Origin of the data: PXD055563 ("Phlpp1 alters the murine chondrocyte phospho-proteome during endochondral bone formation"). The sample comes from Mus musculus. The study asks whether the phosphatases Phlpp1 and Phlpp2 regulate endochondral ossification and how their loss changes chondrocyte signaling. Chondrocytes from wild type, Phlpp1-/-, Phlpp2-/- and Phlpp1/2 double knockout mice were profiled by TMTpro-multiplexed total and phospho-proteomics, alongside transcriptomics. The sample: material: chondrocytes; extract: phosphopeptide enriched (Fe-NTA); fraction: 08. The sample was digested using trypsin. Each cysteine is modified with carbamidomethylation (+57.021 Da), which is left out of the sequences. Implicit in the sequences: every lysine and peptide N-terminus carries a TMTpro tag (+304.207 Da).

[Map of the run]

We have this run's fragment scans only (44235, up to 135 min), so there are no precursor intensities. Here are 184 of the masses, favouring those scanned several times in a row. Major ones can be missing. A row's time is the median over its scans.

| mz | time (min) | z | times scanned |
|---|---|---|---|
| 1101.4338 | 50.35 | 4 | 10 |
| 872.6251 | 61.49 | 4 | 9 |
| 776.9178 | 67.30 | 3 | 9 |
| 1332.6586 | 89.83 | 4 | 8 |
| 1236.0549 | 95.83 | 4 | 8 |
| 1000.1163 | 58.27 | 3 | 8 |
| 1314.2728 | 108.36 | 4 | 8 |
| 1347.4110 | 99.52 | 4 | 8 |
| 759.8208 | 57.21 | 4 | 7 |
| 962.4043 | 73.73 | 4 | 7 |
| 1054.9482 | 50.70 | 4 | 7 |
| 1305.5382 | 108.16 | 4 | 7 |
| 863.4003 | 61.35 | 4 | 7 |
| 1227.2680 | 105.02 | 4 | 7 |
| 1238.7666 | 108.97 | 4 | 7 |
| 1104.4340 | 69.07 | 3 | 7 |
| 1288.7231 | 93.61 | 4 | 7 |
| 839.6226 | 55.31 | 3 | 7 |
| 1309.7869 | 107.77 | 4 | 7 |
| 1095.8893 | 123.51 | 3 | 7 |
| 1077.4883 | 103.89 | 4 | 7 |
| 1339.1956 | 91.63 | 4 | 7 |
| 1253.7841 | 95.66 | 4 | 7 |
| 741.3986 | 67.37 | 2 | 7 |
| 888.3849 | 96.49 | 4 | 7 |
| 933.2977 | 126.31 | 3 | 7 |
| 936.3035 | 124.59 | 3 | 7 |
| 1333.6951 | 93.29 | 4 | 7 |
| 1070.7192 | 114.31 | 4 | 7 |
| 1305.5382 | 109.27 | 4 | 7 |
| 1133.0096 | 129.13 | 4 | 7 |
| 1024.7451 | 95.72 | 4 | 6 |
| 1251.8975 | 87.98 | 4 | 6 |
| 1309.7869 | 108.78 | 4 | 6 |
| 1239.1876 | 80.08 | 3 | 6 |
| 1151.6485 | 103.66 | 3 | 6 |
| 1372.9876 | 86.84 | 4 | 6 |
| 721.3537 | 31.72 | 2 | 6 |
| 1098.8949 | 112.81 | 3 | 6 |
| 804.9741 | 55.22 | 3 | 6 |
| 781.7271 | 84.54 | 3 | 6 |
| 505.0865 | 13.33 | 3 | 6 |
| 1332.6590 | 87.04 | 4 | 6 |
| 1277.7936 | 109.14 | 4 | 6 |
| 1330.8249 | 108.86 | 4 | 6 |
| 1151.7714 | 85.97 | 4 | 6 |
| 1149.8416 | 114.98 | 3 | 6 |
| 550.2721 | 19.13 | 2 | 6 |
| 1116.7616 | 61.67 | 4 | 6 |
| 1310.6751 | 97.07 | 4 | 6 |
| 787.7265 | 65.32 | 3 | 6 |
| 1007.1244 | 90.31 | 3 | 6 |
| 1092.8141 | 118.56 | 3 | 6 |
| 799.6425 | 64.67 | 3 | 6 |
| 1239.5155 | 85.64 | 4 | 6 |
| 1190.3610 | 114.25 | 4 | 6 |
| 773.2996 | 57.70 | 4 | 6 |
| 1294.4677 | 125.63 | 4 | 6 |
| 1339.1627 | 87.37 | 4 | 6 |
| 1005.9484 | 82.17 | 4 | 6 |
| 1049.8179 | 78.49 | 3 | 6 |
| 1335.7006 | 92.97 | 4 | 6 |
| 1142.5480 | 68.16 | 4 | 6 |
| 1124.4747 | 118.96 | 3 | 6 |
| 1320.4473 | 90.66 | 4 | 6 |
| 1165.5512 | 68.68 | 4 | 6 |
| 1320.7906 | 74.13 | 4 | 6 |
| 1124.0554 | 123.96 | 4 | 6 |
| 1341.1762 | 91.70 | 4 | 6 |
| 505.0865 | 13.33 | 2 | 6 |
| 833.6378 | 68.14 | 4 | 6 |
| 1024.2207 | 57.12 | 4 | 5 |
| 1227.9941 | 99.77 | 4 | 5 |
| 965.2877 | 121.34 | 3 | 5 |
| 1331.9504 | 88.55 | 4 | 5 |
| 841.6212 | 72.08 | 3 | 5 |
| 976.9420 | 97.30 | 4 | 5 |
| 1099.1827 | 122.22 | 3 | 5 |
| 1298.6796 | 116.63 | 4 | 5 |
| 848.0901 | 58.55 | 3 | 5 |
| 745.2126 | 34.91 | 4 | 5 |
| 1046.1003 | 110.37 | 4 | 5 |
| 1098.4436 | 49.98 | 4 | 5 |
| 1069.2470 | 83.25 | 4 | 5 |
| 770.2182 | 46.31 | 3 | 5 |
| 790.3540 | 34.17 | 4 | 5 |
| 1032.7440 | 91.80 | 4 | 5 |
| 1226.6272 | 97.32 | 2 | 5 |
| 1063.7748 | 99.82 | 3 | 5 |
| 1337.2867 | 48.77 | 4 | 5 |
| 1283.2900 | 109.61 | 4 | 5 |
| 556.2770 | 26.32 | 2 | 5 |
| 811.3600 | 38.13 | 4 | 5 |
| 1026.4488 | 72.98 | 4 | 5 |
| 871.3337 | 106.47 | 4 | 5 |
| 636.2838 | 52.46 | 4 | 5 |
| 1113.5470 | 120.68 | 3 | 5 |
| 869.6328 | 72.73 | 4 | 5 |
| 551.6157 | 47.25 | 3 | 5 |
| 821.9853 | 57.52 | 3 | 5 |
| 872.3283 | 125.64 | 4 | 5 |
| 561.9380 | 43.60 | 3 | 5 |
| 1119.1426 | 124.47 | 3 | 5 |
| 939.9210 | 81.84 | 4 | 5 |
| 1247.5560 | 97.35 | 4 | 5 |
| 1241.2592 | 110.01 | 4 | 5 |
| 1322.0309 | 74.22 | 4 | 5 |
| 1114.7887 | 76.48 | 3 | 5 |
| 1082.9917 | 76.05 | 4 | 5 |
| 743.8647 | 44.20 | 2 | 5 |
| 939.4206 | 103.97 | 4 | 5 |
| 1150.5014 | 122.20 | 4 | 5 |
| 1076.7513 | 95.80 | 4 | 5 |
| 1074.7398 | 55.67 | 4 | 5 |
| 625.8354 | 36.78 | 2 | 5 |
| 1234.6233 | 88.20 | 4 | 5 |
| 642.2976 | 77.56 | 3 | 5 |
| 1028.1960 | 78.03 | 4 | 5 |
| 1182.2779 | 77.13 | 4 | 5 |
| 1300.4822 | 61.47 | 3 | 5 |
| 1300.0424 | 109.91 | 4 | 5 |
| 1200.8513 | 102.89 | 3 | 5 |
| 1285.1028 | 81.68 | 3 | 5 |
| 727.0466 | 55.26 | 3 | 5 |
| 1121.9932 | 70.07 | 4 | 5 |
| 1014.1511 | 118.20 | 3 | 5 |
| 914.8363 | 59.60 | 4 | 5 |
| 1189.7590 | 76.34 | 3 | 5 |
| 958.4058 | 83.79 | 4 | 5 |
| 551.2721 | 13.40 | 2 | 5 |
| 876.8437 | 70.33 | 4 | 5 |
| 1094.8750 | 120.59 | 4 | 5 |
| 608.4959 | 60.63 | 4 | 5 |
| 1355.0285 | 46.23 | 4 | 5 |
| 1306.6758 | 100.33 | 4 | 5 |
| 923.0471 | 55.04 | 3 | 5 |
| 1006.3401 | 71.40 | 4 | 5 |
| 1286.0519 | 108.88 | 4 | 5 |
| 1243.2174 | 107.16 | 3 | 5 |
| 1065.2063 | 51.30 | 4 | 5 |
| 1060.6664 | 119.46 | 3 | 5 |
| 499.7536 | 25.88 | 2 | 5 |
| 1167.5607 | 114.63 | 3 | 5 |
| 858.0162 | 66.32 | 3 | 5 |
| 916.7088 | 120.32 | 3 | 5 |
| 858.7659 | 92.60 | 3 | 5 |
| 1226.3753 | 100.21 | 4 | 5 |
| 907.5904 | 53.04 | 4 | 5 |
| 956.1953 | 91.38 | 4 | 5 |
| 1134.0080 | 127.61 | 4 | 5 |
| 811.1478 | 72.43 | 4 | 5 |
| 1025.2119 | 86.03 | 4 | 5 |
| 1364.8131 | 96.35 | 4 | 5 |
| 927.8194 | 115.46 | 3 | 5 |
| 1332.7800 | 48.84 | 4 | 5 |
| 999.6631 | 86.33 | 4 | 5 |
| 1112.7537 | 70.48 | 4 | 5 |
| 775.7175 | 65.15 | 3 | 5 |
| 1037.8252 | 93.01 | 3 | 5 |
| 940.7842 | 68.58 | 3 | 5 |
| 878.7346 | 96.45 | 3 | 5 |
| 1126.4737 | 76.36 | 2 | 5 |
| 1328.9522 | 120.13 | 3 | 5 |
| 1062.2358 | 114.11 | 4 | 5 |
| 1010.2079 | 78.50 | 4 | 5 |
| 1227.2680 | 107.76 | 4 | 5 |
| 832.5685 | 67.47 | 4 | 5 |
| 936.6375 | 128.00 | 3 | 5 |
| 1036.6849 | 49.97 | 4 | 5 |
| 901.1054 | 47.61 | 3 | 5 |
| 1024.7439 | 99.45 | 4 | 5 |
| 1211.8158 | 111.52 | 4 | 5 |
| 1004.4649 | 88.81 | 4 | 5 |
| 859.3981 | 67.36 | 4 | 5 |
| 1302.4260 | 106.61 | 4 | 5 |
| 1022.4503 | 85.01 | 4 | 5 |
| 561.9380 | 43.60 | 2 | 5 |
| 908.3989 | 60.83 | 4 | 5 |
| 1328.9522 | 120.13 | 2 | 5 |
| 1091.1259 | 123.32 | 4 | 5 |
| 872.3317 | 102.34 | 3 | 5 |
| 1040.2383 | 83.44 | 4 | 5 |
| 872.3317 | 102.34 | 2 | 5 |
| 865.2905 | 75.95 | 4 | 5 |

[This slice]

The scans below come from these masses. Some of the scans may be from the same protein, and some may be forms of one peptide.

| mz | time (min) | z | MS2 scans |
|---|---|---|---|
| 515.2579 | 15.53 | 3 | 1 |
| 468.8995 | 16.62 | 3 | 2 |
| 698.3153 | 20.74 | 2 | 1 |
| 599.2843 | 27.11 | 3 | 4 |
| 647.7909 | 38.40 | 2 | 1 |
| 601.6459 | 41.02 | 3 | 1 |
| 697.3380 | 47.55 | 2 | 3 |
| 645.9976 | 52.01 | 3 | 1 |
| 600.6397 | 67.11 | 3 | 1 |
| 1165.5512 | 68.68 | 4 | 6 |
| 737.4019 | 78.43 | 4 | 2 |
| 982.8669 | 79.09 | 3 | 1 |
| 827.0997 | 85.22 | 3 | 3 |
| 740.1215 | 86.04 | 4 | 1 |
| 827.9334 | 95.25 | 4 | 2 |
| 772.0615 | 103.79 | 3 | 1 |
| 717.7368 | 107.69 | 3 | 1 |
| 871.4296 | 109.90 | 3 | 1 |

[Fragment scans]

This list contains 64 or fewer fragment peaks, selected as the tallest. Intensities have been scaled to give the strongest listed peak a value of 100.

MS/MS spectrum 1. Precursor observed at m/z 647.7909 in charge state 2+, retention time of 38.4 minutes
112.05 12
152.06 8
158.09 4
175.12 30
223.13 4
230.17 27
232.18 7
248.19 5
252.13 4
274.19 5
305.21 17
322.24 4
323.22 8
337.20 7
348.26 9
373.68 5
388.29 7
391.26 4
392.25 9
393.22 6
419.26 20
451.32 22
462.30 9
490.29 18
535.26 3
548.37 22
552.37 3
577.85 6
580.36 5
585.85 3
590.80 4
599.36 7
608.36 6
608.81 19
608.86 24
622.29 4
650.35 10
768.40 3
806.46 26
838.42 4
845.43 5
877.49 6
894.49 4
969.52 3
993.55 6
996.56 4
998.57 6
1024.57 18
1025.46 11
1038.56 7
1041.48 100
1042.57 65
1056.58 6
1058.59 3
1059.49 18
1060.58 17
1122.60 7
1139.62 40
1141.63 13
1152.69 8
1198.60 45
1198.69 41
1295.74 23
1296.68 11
Fragment assignments:
y1-NH3	158.09
y1	175.12
whole tag	305.21
b1	392.25
y5	622.29
Likeliest peptide: SNS[Phospho]FNADR
Probability: 0.30
Other possibilities: SS[Phospho]SNTCVR (0.05)
More than one peptide fits the precursor and some of the fragments.

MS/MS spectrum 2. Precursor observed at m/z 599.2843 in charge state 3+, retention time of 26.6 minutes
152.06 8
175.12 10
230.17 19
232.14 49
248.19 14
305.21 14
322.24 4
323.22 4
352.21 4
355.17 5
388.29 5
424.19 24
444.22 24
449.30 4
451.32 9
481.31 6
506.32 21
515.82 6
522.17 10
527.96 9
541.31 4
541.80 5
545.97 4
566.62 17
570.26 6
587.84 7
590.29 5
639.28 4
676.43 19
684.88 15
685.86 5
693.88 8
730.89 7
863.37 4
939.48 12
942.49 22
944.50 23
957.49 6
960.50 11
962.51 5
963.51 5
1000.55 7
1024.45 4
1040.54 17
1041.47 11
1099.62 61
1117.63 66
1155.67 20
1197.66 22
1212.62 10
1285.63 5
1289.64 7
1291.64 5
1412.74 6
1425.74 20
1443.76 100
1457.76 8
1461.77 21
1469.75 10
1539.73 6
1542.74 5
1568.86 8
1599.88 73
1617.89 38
Fragment assignments:
y1	175.12
y2	232.14
whole tag	305.21
y4	444.22
b3++	481.31
b4-H3PO4++	515.82
prec-H3PO4+++	566.62
y6-H3PO4	570.26
Likeliest peptide: KSHS[Phospho]GS[Phospho]PDGR
Probability: 0.90
Other possibilities: none

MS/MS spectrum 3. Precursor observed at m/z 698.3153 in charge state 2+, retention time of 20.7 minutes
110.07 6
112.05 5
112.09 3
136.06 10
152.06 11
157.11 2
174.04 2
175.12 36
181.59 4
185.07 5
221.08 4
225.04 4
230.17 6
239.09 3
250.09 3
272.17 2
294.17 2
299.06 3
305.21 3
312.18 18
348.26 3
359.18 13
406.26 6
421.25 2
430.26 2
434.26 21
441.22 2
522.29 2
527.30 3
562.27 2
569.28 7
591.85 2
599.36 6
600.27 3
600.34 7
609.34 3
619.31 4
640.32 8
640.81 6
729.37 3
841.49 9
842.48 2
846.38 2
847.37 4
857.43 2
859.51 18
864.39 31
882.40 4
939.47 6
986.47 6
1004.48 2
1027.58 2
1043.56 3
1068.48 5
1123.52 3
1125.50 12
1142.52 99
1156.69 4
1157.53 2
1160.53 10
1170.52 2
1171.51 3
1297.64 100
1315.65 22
Fragment assignments:
immonium H	110.07
immonium R-NH3	112.09
y1-H2O	157.11
y1	175.12
y2-H2O	294.17
whole tag	305.21
y2	312.18
a1	406.26
b1	434.26
y3	441.22
b7-H3PO4++	562.27
y4	569.28
b4-H3PO4	729.37
b5-H3PO4	857.43
y7-H3PO4	864.39
b6-H3PO4	986.47
b7-H3PO4	1123.52
Likeliest peptide: EPS[Phospho]EQEHR
Probability: 0.99
Other possibilities: none

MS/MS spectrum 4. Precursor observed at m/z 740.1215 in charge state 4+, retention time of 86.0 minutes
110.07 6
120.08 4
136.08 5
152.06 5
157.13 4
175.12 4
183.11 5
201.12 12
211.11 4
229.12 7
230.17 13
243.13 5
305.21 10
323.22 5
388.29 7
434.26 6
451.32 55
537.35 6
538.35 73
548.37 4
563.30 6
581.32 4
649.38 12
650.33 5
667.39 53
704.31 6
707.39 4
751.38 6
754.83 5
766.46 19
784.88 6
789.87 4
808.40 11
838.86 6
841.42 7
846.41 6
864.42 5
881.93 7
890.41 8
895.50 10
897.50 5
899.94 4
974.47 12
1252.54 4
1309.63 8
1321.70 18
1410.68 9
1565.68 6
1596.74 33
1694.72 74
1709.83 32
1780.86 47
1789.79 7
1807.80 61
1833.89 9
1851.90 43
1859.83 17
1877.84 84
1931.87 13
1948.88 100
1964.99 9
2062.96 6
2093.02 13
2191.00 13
Fragment assignments:
immonium H	110.07
EV-CO internal	201.12
EV-H2O internal	211.11
EV internal	229.12
EL internal	243.13
whole tag	305.21
b1	434.26
y1	451.32
y2	538.35
b2	563.30
y3-H2O	649.38
b3	650.33
y3	667.39
b10++	704.31
b4	751.38
b11++	754.83
y4	766.46
b5	808.40
b13-H2O++	838.86
y5	895.50
b7-H3PO4	974.47
b9-H2O	1252.54
b10-H3PO4	1309.63
b11-H3PO4	1410.68
b12	1565.68
b13-H3PO4	1596.74
b13	1694.72
b14-H3PO4	1709.83
b15-H3PO4	1780.86
b14-H2O	1789.79
b14	1807.80
b16-H3PO4	1851.90
b16-H2O	1931.87
b17-H3PO4	1964.99
b17	2062.96
Likeliest peptide: EESTGPS[Phospho]PTHTGELAAIEVESK
Probability: 0.95
Other possibilities: none

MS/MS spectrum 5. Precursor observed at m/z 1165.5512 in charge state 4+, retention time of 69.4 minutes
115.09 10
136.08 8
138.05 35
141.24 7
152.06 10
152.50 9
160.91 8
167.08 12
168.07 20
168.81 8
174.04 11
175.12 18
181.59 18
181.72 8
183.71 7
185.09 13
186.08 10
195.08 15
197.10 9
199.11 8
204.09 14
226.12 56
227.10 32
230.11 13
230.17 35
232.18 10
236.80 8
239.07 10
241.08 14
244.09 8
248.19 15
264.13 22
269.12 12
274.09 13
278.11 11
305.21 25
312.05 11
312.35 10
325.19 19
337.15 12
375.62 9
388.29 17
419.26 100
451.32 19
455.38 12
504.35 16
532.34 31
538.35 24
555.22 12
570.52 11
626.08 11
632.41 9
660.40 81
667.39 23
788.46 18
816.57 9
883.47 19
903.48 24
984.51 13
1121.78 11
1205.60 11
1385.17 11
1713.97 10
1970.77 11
Fragment assignments:
AGT internal	230.11
whole tag	305.21
PQV internal	325.19
b1	419.26
y1	451.32
a2	504.35
b2	532.34
y2	538.35
a3	632.41
b3	660.40
y3	667.39
b4	788.46
y5	883.47
b5	903.48
y6	984.51
Likeliest peptide: NIQQDNSEAGTQPQVQTDGQQTSQSPPS[Phospho]PELTSEESK
Probability: 0.30
Other possibilities: NIQQDNSEAGTQPQVQTDGQQTSQS[Phospho]PPSPELTSEESK (0.30); NIQQDNS[Phospho]EAGTQPQVQTDGQQTSQSPPSPELTSEESK (0.15); NIQQDNSEAGTQPQVQTDGQQTS[Phospho]QSPPSPELTSEESK (0.05)
Too few site-determining ions to place the modification firmly.

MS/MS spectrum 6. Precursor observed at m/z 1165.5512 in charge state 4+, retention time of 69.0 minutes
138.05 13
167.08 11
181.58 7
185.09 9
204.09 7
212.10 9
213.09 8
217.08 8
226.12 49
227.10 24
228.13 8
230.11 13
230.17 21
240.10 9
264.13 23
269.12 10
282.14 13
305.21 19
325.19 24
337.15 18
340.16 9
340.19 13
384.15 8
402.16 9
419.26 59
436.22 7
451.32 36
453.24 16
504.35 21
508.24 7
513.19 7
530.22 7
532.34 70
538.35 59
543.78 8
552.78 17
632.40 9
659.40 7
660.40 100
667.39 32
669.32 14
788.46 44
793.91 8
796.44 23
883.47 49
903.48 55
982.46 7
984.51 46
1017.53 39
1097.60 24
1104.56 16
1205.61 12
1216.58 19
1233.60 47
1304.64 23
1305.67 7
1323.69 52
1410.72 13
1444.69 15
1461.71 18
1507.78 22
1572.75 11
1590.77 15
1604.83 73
Fragment assignments:
PS-H2O internal	167.08
PS internal	185.09
TQ-H2O internal	212.10
SE internal	217.08
QP internal	226.12
PE internal	227.10
QV internal	228.13
TQ internal	230.11
PPS-H2O internal	264.13
PPS internal	282.14
whole tag	305.21
PQV internal	325.19
PEL internal	340.19
NSEA internal	402.16
b1	419.26
y1	451.32
QPQV internal	453.24
a2	504.35
PPSPE internal	508.24
b2	532.34
y2	538.35
a3	632.40
b3	660.40
y3	667.39
PQVQTD internal	669.32
b4	788.46
y12-H2O++	793.91
y4	796.44
y5	883.47
b5	903.48
y6	984.51
b6	1017.53
y7	1097.60
b7	1104.56
a8	1205.61
b8-NH3	1216.58
b8	1233.60
b9	1304.64
y9-H2O	1305.67
y9	1323.69
y10	1410.72
b11-H2O	1444.69
y11	1507.78
b12-H2O	1572.75
b12	1590.77
y12	1604.83
Likeliest peptide: NIQQDNSEAGTQPQVQTDGQQTSQS[Phospho]PPSPELTSEESK
Probability: 0.35
Other possibilities: NIQQDNSEAGTQPQVQTDGQQTS[Phospho]QSPPSPELTSEESK (0.30); NIQQDNSEAGTQPQVQT[Phospho]DGQQTSQSPPSPELTSEESK (0.15); NIQQDNSEAGTQPQVQTDGQQT[Phospho]SQSPPSPELTSEESK (0.15)
Too few site-determining ions to place the modification firmly.

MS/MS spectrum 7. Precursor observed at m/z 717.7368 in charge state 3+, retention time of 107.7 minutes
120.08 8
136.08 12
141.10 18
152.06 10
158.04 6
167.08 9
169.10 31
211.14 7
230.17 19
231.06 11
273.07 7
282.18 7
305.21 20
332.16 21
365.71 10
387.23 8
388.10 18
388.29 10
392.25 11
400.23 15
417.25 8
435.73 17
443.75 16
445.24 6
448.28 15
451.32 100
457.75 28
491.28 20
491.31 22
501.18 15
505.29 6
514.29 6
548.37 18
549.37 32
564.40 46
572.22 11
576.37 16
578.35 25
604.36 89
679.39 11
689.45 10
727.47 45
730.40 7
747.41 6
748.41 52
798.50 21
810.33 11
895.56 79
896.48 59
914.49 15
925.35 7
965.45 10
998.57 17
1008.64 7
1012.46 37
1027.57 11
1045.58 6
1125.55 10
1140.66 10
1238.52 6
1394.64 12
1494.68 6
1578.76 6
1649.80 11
Fragment assignments:
immonium Y	136.08
PA-CO internal	141.10
PA internal	169.10
LP internal	211.14
LPA internal	282.18
whole tag	305.21
PAY internal	332.16
b1	392.25
LPAY internal	445.24
y5++	448.28
y1	451.32
b2	491.31
y2	564.40
b3	578.35
b4	679.39
y3	727.47
b5-H3PO4	748.41
y4	798.50
y5	895.56
y6	1008.64
b7-H2O	1012.46
b8-H3PO4	1045.58
b8-H2O	1125.55
Likeliest peptide: SVSTS[Phospho]PSILPAYLK
Probability: 0.98
Other possibilities: none

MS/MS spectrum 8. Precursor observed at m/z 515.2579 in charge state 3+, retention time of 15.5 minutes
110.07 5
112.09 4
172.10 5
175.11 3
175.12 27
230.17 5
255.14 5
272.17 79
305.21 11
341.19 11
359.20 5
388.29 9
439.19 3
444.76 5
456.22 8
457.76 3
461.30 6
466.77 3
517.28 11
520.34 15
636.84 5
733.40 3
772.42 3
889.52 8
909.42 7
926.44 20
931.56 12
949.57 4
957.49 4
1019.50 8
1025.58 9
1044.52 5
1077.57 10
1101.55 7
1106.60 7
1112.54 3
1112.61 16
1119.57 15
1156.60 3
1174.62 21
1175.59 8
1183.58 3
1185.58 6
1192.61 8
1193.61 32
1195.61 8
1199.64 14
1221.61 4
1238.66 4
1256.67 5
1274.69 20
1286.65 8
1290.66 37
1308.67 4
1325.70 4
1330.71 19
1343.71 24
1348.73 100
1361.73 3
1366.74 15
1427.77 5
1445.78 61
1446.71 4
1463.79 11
Fragment assignments: none made
Likeliest peptide: no peptide assigned

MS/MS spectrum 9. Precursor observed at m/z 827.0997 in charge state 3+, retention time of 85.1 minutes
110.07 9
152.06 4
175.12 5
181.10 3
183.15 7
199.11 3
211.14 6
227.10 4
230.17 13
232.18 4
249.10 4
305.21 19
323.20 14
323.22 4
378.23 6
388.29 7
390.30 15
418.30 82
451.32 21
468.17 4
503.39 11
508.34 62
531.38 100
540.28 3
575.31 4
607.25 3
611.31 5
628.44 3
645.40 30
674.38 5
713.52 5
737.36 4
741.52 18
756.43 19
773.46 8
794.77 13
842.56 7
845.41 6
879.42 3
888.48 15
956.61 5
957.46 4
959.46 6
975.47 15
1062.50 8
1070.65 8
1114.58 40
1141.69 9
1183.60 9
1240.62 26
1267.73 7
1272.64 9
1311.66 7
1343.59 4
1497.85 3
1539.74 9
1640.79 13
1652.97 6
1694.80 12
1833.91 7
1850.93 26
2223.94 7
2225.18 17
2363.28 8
Fragment assignments:
immonium H	110.07
IP-CO internal	183.15
PE-CO internal	199.11
IP internal	211.14
PE internal	227.10
whole tag	305.21
y3++	323.20
a1	390.30
b1	418.30
y1	451.32
a2	503.39
y2	508.34
b2	531.38
PITGGN internal	540.28
PEDQH internal	607.25
b3	628.44
y3	645.40
a4	713.52
b4	741.52
y4-NH3	756.43
y4	773.46
b5	842.56
y5	888.48
b7	956.61
b8	1070.65
y7	1114.58
b9	1141.69
y8-H3PO4	1183.60
y9-H3PO4	1240.62
b11-H3PO4	1267.73
y10-H3PO4	1311.66
y13-H3PO4	1539.74
y14-H3PO4	1640.79
y16-H3PO4	1850.93
Likeliest peptide: LIPITGGNAGS[Phospho]PEDQHGK
Probability: 0.99
Other possibilities: none

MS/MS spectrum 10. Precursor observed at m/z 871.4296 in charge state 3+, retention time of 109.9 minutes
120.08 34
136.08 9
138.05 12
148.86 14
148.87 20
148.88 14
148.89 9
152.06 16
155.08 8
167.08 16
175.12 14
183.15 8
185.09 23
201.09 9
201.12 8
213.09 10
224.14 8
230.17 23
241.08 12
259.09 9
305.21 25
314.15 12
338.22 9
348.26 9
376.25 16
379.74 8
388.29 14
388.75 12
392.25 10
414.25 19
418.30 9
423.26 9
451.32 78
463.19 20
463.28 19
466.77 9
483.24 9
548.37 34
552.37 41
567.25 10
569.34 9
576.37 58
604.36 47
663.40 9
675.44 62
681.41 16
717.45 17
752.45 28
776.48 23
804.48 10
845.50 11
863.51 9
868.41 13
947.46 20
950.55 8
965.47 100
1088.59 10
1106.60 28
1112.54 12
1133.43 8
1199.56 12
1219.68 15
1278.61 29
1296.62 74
Fragment assignments: none made
Likeliest peptide: unidentified

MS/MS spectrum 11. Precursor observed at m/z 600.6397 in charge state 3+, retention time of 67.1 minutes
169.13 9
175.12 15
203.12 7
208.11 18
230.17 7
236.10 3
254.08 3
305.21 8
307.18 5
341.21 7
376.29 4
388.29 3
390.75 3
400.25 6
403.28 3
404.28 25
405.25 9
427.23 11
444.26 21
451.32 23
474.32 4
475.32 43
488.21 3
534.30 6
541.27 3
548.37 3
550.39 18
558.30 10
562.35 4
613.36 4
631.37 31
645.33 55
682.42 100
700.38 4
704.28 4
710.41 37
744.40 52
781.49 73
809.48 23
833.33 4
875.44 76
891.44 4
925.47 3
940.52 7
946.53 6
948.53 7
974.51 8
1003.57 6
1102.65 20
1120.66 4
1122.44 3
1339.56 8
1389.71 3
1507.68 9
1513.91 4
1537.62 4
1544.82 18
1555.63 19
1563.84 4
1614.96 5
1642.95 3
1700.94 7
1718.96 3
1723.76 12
Fragment assignments:
y1	175.12
whole tag	305.21
a1	376.29
b1	404.28
y4-NH3	427.23
y4	444.26
b2	475.32
y5-NH3	541.27
y5	558.30
b3	562.35
b4-H3PO4	631.37
y6	645.33
y7	744.40
y8	875.44
b6	925.47
y9	974.51
Likeliest peptide: VASS[Phospho]PVMVSNPATR
Probability: 0.99
Other possibilities: none

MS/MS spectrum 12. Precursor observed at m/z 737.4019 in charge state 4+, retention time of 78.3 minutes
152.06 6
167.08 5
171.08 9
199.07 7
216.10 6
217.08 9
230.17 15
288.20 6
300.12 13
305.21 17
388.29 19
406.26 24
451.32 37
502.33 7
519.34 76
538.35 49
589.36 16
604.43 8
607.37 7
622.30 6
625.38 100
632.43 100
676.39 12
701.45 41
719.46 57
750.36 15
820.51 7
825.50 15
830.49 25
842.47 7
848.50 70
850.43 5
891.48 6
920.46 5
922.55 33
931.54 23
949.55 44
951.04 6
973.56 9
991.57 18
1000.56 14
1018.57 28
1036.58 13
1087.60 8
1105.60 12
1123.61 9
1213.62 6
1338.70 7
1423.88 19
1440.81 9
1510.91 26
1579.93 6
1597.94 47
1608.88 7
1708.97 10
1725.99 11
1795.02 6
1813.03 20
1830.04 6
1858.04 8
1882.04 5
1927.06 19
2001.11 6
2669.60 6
Fragment assignments:
SE-H2O internal	199.07
SQ internal	216.10
SE internal	217.08
whole tag	305.21
b1	406.26
y1	451.32
b2	519.34
y2	538.35
a3	604.43
y3-H2O	607.37
y3	625.38
b3	632.43
b4-H2O	701.45
b4	719.46
a5	820.51
y5	825.50
b5-H2O	830.49
b5	848.50
y6	922.55
b6-H2O	931.54
b6	949.55
y7-H3PO4	991.57
b7-H2O	1018.57
b7	1036.58
b8-H2O	1105.60
b8	1123.61
b10	1338.70
y8-H3PO4	1423.88
y9-H3PO4	1510.91
y10-H3PO4	1597.94
y9	1608.88
y11-H3PO4	1725.99
y12-H3PO4	1813.03
a12	1830.04
b12	1858.04
b13-H3PO4	1927.06
y14-H3PO4	2001.11
Likeliest peptide: TLLSETSSQSSKS[Phospho]PSLSSK
Probability: 0.98
Other possibilities: none

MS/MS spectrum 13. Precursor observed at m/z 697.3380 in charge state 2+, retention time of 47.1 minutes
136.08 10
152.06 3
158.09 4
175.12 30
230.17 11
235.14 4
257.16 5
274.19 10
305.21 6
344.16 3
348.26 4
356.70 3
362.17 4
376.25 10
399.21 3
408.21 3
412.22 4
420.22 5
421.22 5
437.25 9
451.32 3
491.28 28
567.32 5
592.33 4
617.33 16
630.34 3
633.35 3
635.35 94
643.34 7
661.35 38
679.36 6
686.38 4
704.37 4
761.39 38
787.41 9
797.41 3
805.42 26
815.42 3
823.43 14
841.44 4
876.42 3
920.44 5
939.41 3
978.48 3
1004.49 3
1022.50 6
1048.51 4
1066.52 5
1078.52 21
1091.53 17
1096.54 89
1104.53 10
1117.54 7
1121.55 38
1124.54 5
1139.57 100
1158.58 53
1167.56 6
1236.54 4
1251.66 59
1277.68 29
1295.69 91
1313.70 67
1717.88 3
Fragment assignments:
immonium Y	136.08
y1-NH3	158.09
y1	175.12
y2-NH3	257.16
y2	274.19
whole tag	305.21
PTY-H2O internal	344.16
a1	348.26
PTY internal	362.17
b1	376.25
y3-NH3	420.22
y3	437.25
b2	491.28
b3	592.33
y5	635.35
b4-H3PO4	661.35
y6-H3PO4	704.37
y7-H3PO4	805.42
y8-H3PO4	920.44
b6-H2O	939.41
b7-H3PO4	1022.50
Likeliest peptide: ADTS[Phospho]PTYVR
Probability: 0.99
Other possibilities: none

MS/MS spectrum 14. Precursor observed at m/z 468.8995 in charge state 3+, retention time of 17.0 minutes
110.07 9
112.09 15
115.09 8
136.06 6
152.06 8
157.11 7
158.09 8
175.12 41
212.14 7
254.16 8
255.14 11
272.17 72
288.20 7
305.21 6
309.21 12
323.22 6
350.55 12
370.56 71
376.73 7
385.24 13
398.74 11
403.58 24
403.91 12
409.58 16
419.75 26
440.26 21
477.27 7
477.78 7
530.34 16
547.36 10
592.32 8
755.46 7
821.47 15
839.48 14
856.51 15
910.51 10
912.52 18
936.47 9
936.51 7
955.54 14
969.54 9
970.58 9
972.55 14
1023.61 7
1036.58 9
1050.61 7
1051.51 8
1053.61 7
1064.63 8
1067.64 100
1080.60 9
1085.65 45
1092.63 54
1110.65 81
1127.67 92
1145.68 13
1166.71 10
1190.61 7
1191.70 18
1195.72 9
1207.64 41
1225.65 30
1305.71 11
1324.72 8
Fragment assignments:
immonium R-NH3	112.09
y1-H2O	157.11
y1-NH3	158.09
y1	175.12
y2-H2O	254.16
y2-NH3	255.14
y2	272.17
whole tag	305.21
b2++	309.21
y4	440.26
Likeliest peptide: RRS[Phospho]T[Phospho]PAPR
Probability: 0.90
Other possibilities: none

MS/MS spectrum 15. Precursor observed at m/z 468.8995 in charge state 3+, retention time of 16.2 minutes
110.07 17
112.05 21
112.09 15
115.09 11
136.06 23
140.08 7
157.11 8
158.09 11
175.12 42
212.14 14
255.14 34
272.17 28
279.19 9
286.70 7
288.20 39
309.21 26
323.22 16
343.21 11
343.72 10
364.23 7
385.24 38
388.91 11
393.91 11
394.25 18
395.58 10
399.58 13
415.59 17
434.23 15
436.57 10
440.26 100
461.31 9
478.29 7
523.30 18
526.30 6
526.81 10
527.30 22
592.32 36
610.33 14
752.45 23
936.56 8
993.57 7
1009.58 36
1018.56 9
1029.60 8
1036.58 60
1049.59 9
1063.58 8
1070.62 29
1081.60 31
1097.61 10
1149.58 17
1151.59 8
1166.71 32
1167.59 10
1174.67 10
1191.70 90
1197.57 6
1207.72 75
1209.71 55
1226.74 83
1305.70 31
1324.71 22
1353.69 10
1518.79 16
Same precursor as scan 14. Shared peaks include that scan's b2++, y1, y2 and y4.
Fragment assignments:
immonium R-NH3	112.09
y1-H2O	157.11
y1-NH3	158.09
y1	175.12
y2-NH3	255.14
y2	272.17
b2++	309.21
y3	343.21
b3-H3PO4++	343.72
b4-H3PO4++	434.23
y4	440.26
b1	461.31
y5-H3PO4	523.30
Likeliest peptide: RRS[Phospho]T[Phospho]PAPR
Probability: 0.99
Other possibilities: none

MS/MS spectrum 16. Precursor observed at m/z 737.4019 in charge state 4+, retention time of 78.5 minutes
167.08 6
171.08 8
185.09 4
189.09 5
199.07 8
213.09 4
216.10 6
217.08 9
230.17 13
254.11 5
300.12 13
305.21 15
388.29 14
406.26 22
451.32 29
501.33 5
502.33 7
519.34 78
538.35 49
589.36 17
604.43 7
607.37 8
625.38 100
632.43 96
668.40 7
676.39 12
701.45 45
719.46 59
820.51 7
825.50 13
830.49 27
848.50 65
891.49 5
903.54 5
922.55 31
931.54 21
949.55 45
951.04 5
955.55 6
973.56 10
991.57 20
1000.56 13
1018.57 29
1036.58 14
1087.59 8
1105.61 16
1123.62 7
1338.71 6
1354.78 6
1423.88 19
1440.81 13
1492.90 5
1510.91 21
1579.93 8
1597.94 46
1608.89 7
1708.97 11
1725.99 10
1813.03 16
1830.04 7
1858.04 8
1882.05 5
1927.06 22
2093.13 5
The same precursor as scan 12 and at about the same time. The peaks in common include that scan's b10, b12, y1, y2, y3, y5, y6 and y9.
Fragment assignments:
PS-H2O internal	167.08
TS-H2O internal	171.08
PS internal	185.09
TS internal	189.09
SE-H2O internal	199.07
SQ internal	216.10
SE internal	217.08
whole tag	305.21
b1	406.26
y1	451.32
b2-H2O	501.33
b2	519.34
y2	538.35
a3	604.43
y3-H2O	607.37
y3	625.38
b3	632.43
b4-H2O	701.45
b4	719.46
a5	820.51
y5	825.50
b5-H2O	830.49
b5	848.50
y6	922.55
b6-H2O	931.54
b6	949.55
y7-H3PO4	991.57
b7-H2O	1018.57
b7	1036.58
b8-H2O	1105.61
b8	1123.62
b10	1338.71
y8-H3PO4	1423.88
y9-H3PO4	1510.91
y10-H3PO4	1597.94
y9	1608.89
y11-H3PO4	1725.99
y12-H3PO4	1813.03
a12	1830.04
b12	1858.04
b13-H3PO4	1927.06
Likeliest peptide: TLLSETSSQSSKS[Phospho]PSLSSK
Probability: 0.98
Other possibilities: none

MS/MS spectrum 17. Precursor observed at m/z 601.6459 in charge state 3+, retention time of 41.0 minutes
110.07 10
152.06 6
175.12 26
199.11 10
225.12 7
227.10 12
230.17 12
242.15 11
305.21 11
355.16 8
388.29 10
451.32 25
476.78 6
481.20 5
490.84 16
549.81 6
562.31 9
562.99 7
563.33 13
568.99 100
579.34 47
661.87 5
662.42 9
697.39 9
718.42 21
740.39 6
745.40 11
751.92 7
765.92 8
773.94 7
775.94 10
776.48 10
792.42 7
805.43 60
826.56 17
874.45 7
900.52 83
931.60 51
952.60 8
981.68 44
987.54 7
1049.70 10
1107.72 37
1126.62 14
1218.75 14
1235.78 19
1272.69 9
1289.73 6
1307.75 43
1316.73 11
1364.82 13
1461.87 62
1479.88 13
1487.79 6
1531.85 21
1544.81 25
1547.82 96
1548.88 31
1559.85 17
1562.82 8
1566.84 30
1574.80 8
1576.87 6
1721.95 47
Fragment assignments:
immonium H	110.07
y1	175.12
whole tag	305.21
b2	562.31
prec-H3PO4+++	568.99
y5	579.34
b9-H3PO4++	661.87
b10-H3PO4++	697.39
b3	718.42
b11-H3PO4++	765.92
y7	805.43
y8-H3PO4	874.45
b5-H3PO4	900.52
y9-H3PO4	987.54
b7-H3PO4	1126.62
Likeliest peptide: QERLS[Phospho]PEPVAHR
Probability: 0.99
Other possibilities: none

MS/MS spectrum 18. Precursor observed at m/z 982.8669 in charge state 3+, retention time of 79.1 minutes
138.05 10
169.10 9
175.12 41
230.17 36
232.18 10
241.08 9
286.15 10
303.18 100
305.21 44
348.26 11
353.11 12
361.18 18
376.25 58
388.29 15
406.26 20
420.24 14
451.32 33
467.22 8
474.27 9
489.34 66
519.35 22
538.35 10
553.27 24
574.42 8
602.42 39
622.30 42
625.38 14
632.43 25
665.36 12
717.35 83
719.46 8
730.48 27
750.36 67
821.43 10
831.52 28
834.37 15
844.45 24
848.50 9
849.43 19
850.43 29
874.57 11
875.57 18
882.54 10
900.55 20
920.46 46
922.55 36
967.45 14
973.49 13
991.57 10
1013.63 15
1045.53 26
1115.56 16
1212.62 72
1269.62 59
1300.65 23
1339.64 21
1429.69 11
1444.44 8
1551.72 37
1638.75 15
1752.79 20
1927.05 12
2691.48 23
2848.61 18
Fragment assignments:
whole tag	305.21
b1	406.26
y1	451.32
b2	519.35
y2	538.35
y3	625.38
b3	632.43
b4	719.46
b5	848.50
y6	922.55
y7-H3PO4	991.57
b13-H3PO4	1927.05
Likeliest peptide: TLLSETSSQSSKS[Phospho]PSLSSK
Probability: 0.40
Other possibilities: TLLSET[Phospho]SSQSSKSPSLSSK (0.25); TLLSETS[Phospho]SQSSKSPSLSSK (0.10); TLLSETSS[Phospho]QSSKSPSLSSK (0.05)
Too few site-determining ions to place the modification firmly.

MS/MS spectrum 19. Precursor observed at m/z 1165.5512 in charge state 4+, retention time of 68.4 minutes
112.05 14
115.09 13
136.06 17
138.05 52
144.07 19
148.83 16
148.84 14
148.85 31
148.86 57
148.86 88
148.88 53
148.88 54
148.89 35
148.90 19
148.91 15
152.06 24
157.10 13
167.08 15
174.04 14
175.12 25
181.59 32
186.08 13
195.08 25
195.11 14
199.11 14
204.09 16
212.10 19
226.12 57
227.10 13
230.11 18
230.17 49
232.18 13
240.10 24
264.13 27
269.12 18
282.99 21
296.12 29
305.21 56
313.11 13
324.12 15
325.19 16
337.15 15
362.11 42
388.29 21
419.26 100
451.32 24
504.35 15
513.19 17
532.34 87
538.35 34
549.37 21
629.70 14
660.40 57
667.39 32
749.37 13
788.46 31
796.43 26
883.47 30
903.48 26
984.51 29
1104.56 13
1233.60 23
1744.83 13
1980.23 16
Fragment assignments:
AGT-H2O internal	212.10
AGT internal	230.11
whole tag	305.21
PQV internal	325.19
PPS[Phospho] internal	362.11
b1	419.26
y1	451.32
a2	504.35
b2	532.34
y2	538.35
b3	660.40
y3	667.39
b4	788.46
y4	796.43
y5	883.47
b5	903.48
y6	984.51
b7	1104.56
b8	1233.60
Likeliest peptide: NIQQDNSEAGTQPQVQTDGQQTSQSPPS[Phospho]PELTSEESK
Probability: 0.40
Other possibilities: NIQQDNSEAGTQPQVQTDGQQTSQS[Phospho]PPSPELTSEESK (0.30); NIQQDNSEAGTQPQVQTDGQQTS[Phospho]QSPPSPELTSEESK (0.05)
Too few site-determining ions to place the modification firmly.

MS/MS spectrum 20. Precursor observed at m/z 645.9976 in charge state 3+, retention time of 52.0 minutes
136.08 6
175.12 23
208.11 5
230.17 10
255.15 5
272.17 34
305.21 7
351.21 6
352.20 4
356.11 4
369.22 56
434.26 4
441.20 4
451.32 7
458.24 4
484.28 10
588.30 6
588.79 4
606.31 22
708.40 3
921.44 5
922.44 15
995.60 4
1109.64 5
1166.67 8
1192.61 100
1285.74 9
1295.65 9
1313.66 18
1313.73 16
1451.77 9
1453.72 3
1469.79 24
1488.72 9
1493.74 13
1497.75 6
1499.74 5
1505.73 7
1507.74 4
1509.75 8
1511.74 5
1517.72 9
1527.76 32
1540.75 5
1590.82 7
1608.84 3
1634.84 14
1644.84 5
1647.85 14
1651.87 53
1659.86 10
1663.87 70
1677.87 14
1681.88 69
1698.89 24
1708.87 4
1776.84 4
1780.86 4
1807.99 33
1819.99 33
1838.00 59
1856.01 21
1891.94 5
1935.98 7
Fragment assignments:
y1	175.12
y2-NH3	255.15
y2	272.17
whole tag	305.21
y3-H2O	351.21
y3-NH3	352.20
y3	369.22
b1	434.26
b3	995.60
b4	1109.64
b5	1166.67
a6	1285.74
b6	1313.73
b8-H3PO4	1469.79
prec	1935.98
Likeliest peptide: EKENGFSS[Phospho]PPR
Probability: 0.85
Other possibilities: EKENGFS[Phospho]SPPR (0.10)
Too few site-determining ions to place the modification firmly.

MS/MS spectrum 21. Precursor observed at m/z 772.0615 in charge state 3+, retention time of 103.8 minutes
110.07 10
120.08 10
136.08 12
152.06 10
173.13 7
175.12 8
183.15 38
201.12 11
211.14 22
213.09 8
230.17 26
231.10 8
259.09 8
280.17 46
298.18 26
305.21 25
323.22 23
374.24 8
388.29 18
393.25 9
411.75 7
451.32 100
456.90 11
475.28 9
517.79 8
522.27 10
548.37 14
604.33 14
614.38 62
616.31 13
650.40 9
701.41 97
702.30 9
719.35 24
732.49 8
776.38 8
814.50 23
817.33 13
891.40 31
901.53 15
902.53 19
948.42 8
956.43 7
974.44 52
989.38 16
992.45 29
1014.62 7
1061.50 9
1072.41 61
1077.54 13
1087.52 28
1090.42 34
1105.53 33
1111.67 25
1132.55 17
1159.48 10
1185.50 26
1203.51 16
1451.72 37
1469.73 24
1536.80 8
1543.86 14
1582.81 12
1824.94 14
Fragment assignments:
immonium Y	136.08
LS-CO internal	173.13
LP-CO internal	183.15
LS internal	201.12
LP internal	211.14
TE-H2O internal	213.09
TE internal	231.10
PLS-H2O internal	280.17
PLS internal	298.18
whole tag	305.21
y1	451.32
b2-H3PO4	475.28
b3-H3PO4	604.33
y2	614.38
y3	701.41
b3	702.30
b4-H3PO4	719.35
b5-H3PO4	776.38
y4	814.50
b4	817.33
b6-H3PO4	891.40
y5	901.53
b6	989.38
b7-H3PO4	992.45
y6	1014.62
b7-H2O	1072.41
b7	1090.42
b8-H3PO4	1105.53
y7	1111.67
b8-H2O	1185.50
b8	1203.51
Likeliest peptide: S[Phospho]TEDGDTLPLSLSYK
Probability: 0.75
Other possibilities: ST[Phospho]EDGDTLPLSLSYK (0.20)
Too few site-determining ions to place the modification firmly.

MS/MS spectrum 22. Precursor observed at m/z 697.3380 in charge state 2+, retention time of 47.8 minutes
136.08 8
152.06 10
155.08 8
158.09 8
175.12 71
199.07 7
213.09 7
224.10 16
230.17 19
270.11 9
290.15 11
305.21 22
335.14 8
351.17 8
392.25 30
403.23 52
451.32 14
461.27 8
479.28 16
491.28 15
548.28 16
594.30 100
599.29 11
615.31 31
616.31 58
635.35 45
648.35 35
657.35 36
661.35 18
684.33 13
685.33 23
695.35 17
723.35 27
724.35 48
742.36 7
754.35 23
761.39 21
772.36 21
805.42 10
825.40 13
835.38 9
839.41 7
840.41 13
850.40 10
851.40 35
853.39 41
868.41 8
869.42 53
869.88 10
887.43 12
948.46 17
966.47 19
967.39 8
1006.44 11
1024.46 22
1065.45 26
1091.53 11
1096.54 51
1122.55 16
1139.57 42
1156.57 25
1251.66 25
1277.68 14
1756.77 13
Same precursor as scan 13. Recurring here: scan 13's b2, y1 and y5.
Fragment assignments:
immonium Y	136.08
y1-NH3	158.09
y1	175.12
whole tag	305.21
b2	491.28
y5	635.35
prec-H3PO4++	648.35
b4-H3PO4	661.35
y7-H3PO4	805.42
Likeliest peptide: ADTS[Phospho]PTYVR
Probability: 0.75
Other possibilities: ADT[Phospho]SPTYVR (0.15)
Too few site-determining ions to place the modification firmly.

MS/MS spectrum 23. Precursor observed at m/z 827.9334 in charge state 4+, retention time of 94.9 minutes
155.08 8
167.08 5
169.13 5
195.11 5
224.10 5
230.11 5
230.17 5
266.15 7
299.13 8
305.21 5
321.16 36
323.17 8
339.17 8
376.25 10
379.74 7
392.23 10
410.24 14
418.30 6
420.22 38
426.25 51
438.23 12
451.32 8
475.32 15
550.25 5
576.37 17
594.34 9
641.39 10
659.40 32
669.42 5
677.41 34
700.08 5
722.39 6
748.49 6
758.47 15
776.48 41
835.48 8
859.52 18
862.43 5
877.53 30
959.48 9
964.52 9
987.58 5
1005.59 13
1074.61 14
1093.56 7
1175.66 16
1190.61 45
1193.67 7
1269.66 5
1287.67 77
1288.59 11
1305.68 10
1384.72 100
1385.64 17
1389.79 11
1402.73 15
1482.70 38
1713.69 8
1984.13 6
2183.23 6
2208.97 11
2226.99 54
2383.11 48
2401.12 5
Fragment assignments:
PG internal	155.08
PP internal	195.11
TQ internal	230.11
whole tag	305.21
PGPS internal	339.17
b1	376.25
y4	426.25
PGPSV internal	438.23
b2	475.32
PPPEE internal	550.25
b3	576.37
y6-H3PO4	594.34
b4-H2O	659.40
b4	677.41
y7-H3PO4	722.39
a5	748.49
b5-H2O	758.47
b5	776.48
y8-H3PO4	835.48
b6-H2O	859.52
b6	877.53
y9-H3PO4	964.52
b7-H2O	987.58
b7	1005.59
b8-H2O	1074.61
y10-H3PO4	1093.56
b9-H2O	1175.66
y11-H3PO4	1190.61
b9	1193.67
y12-H3PO4	1287.67
y11	1288.59
y13-H3PO4	1384.72
y12	1385.64
b11	1389.79
y13	1482.70
Likeliest peptide: AVTTVTQSTPVPGPSVPPPEELQVS[Phospho]PGPR
Probability: 0.99
Other possibilities: none

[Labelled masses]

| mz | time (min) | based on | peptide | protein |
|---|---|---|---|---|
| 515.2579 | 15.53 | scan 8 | unlabelled | - |
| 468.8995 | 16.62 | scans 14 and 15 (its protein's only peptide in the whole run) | RRS[Phospho]T[Phospho]PAPR | Ubr5 (rests on one peptide) |
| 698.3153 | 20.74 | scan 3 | EPS[Phospho]EQEHR | Snip1 |
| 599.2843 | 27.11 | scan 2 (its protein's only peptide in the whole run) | KSHS[Phospho]GS[Phospho]PDGR | Rbmx2 (rests on one peptide) |
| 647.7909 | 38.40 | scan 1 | SNS[Phospho]FNADR (only a guess) | Tasor (or a close relative), if the peptide is right |
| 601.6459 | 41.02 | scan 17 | QERLS[Phospho]PEPVAHR | Snip1 |
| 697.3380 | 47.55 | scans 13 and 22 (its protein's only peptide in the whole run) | ADTS[Phospho]PTYVR | Znf219 (rests on one peptide) |
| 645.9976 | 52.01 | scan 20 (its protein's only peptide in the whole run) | EKENGFSS[Phospho]PPR (site uncertain) | Top1 (rests on one peptide) |
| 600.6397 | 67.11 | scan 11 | VASS[Phospho]PVMVSNPATR | Hcfc1 |
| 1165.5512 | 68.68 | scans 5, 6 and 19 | NIQQDNSEAGTQPQVQTDGQQTSQSPPS[Phospho]PELTSEESK (only a guess) | Hsph1, if the peptide is right |
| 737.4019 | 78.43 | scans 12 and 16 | TLLSETSSQSSKS[Phospho]PSLSSK | Usp24 |
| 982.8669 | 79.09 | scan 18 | TLLSETSSQSSKS[Phospho]PSLSSK (site uncertain) | Usp24 |
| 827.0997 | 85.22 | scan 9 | LIPITGGNAGS[Phospho]PEDQHGK | Tasor (or a close relative) |
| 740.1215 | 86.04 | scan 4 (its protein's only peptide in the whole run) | EESTGPS[Phospho]PTHTGELAAIEVESK | Snx15 (rests on one peptide) |
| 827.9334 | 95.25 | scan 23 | AVTTVTQSTPVPGPSVPPPEELQVS[Phospho]PGPR | Hcfc1 |
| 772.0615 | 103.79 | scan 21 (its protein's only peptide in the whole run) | S[Phospho]TEDGDTLPLSLSYK (site uncertain) | Mvd (rests on one peptide) |
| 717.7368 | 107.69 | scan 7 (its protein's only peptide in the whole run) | SVSTS[Phospho]PSILPAYLK | Gprin3 (rests on one peptide) |
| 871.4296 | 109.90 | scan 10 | unlabelled | - |

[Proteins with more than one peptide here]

- Scans 3 and 17: 2 peptides of Smad nuclear-interacting protein 1 (Snip1, Q8BIZ6). These scans cover residues 29-40 and 118-125 of its 383 residues.
- Scans 11 and 23: 2 peptides of Host cell factor 1 (Hcfc1, Q61191). These scans cover residues 595-608 and 1492-1520 of its 2045 residues.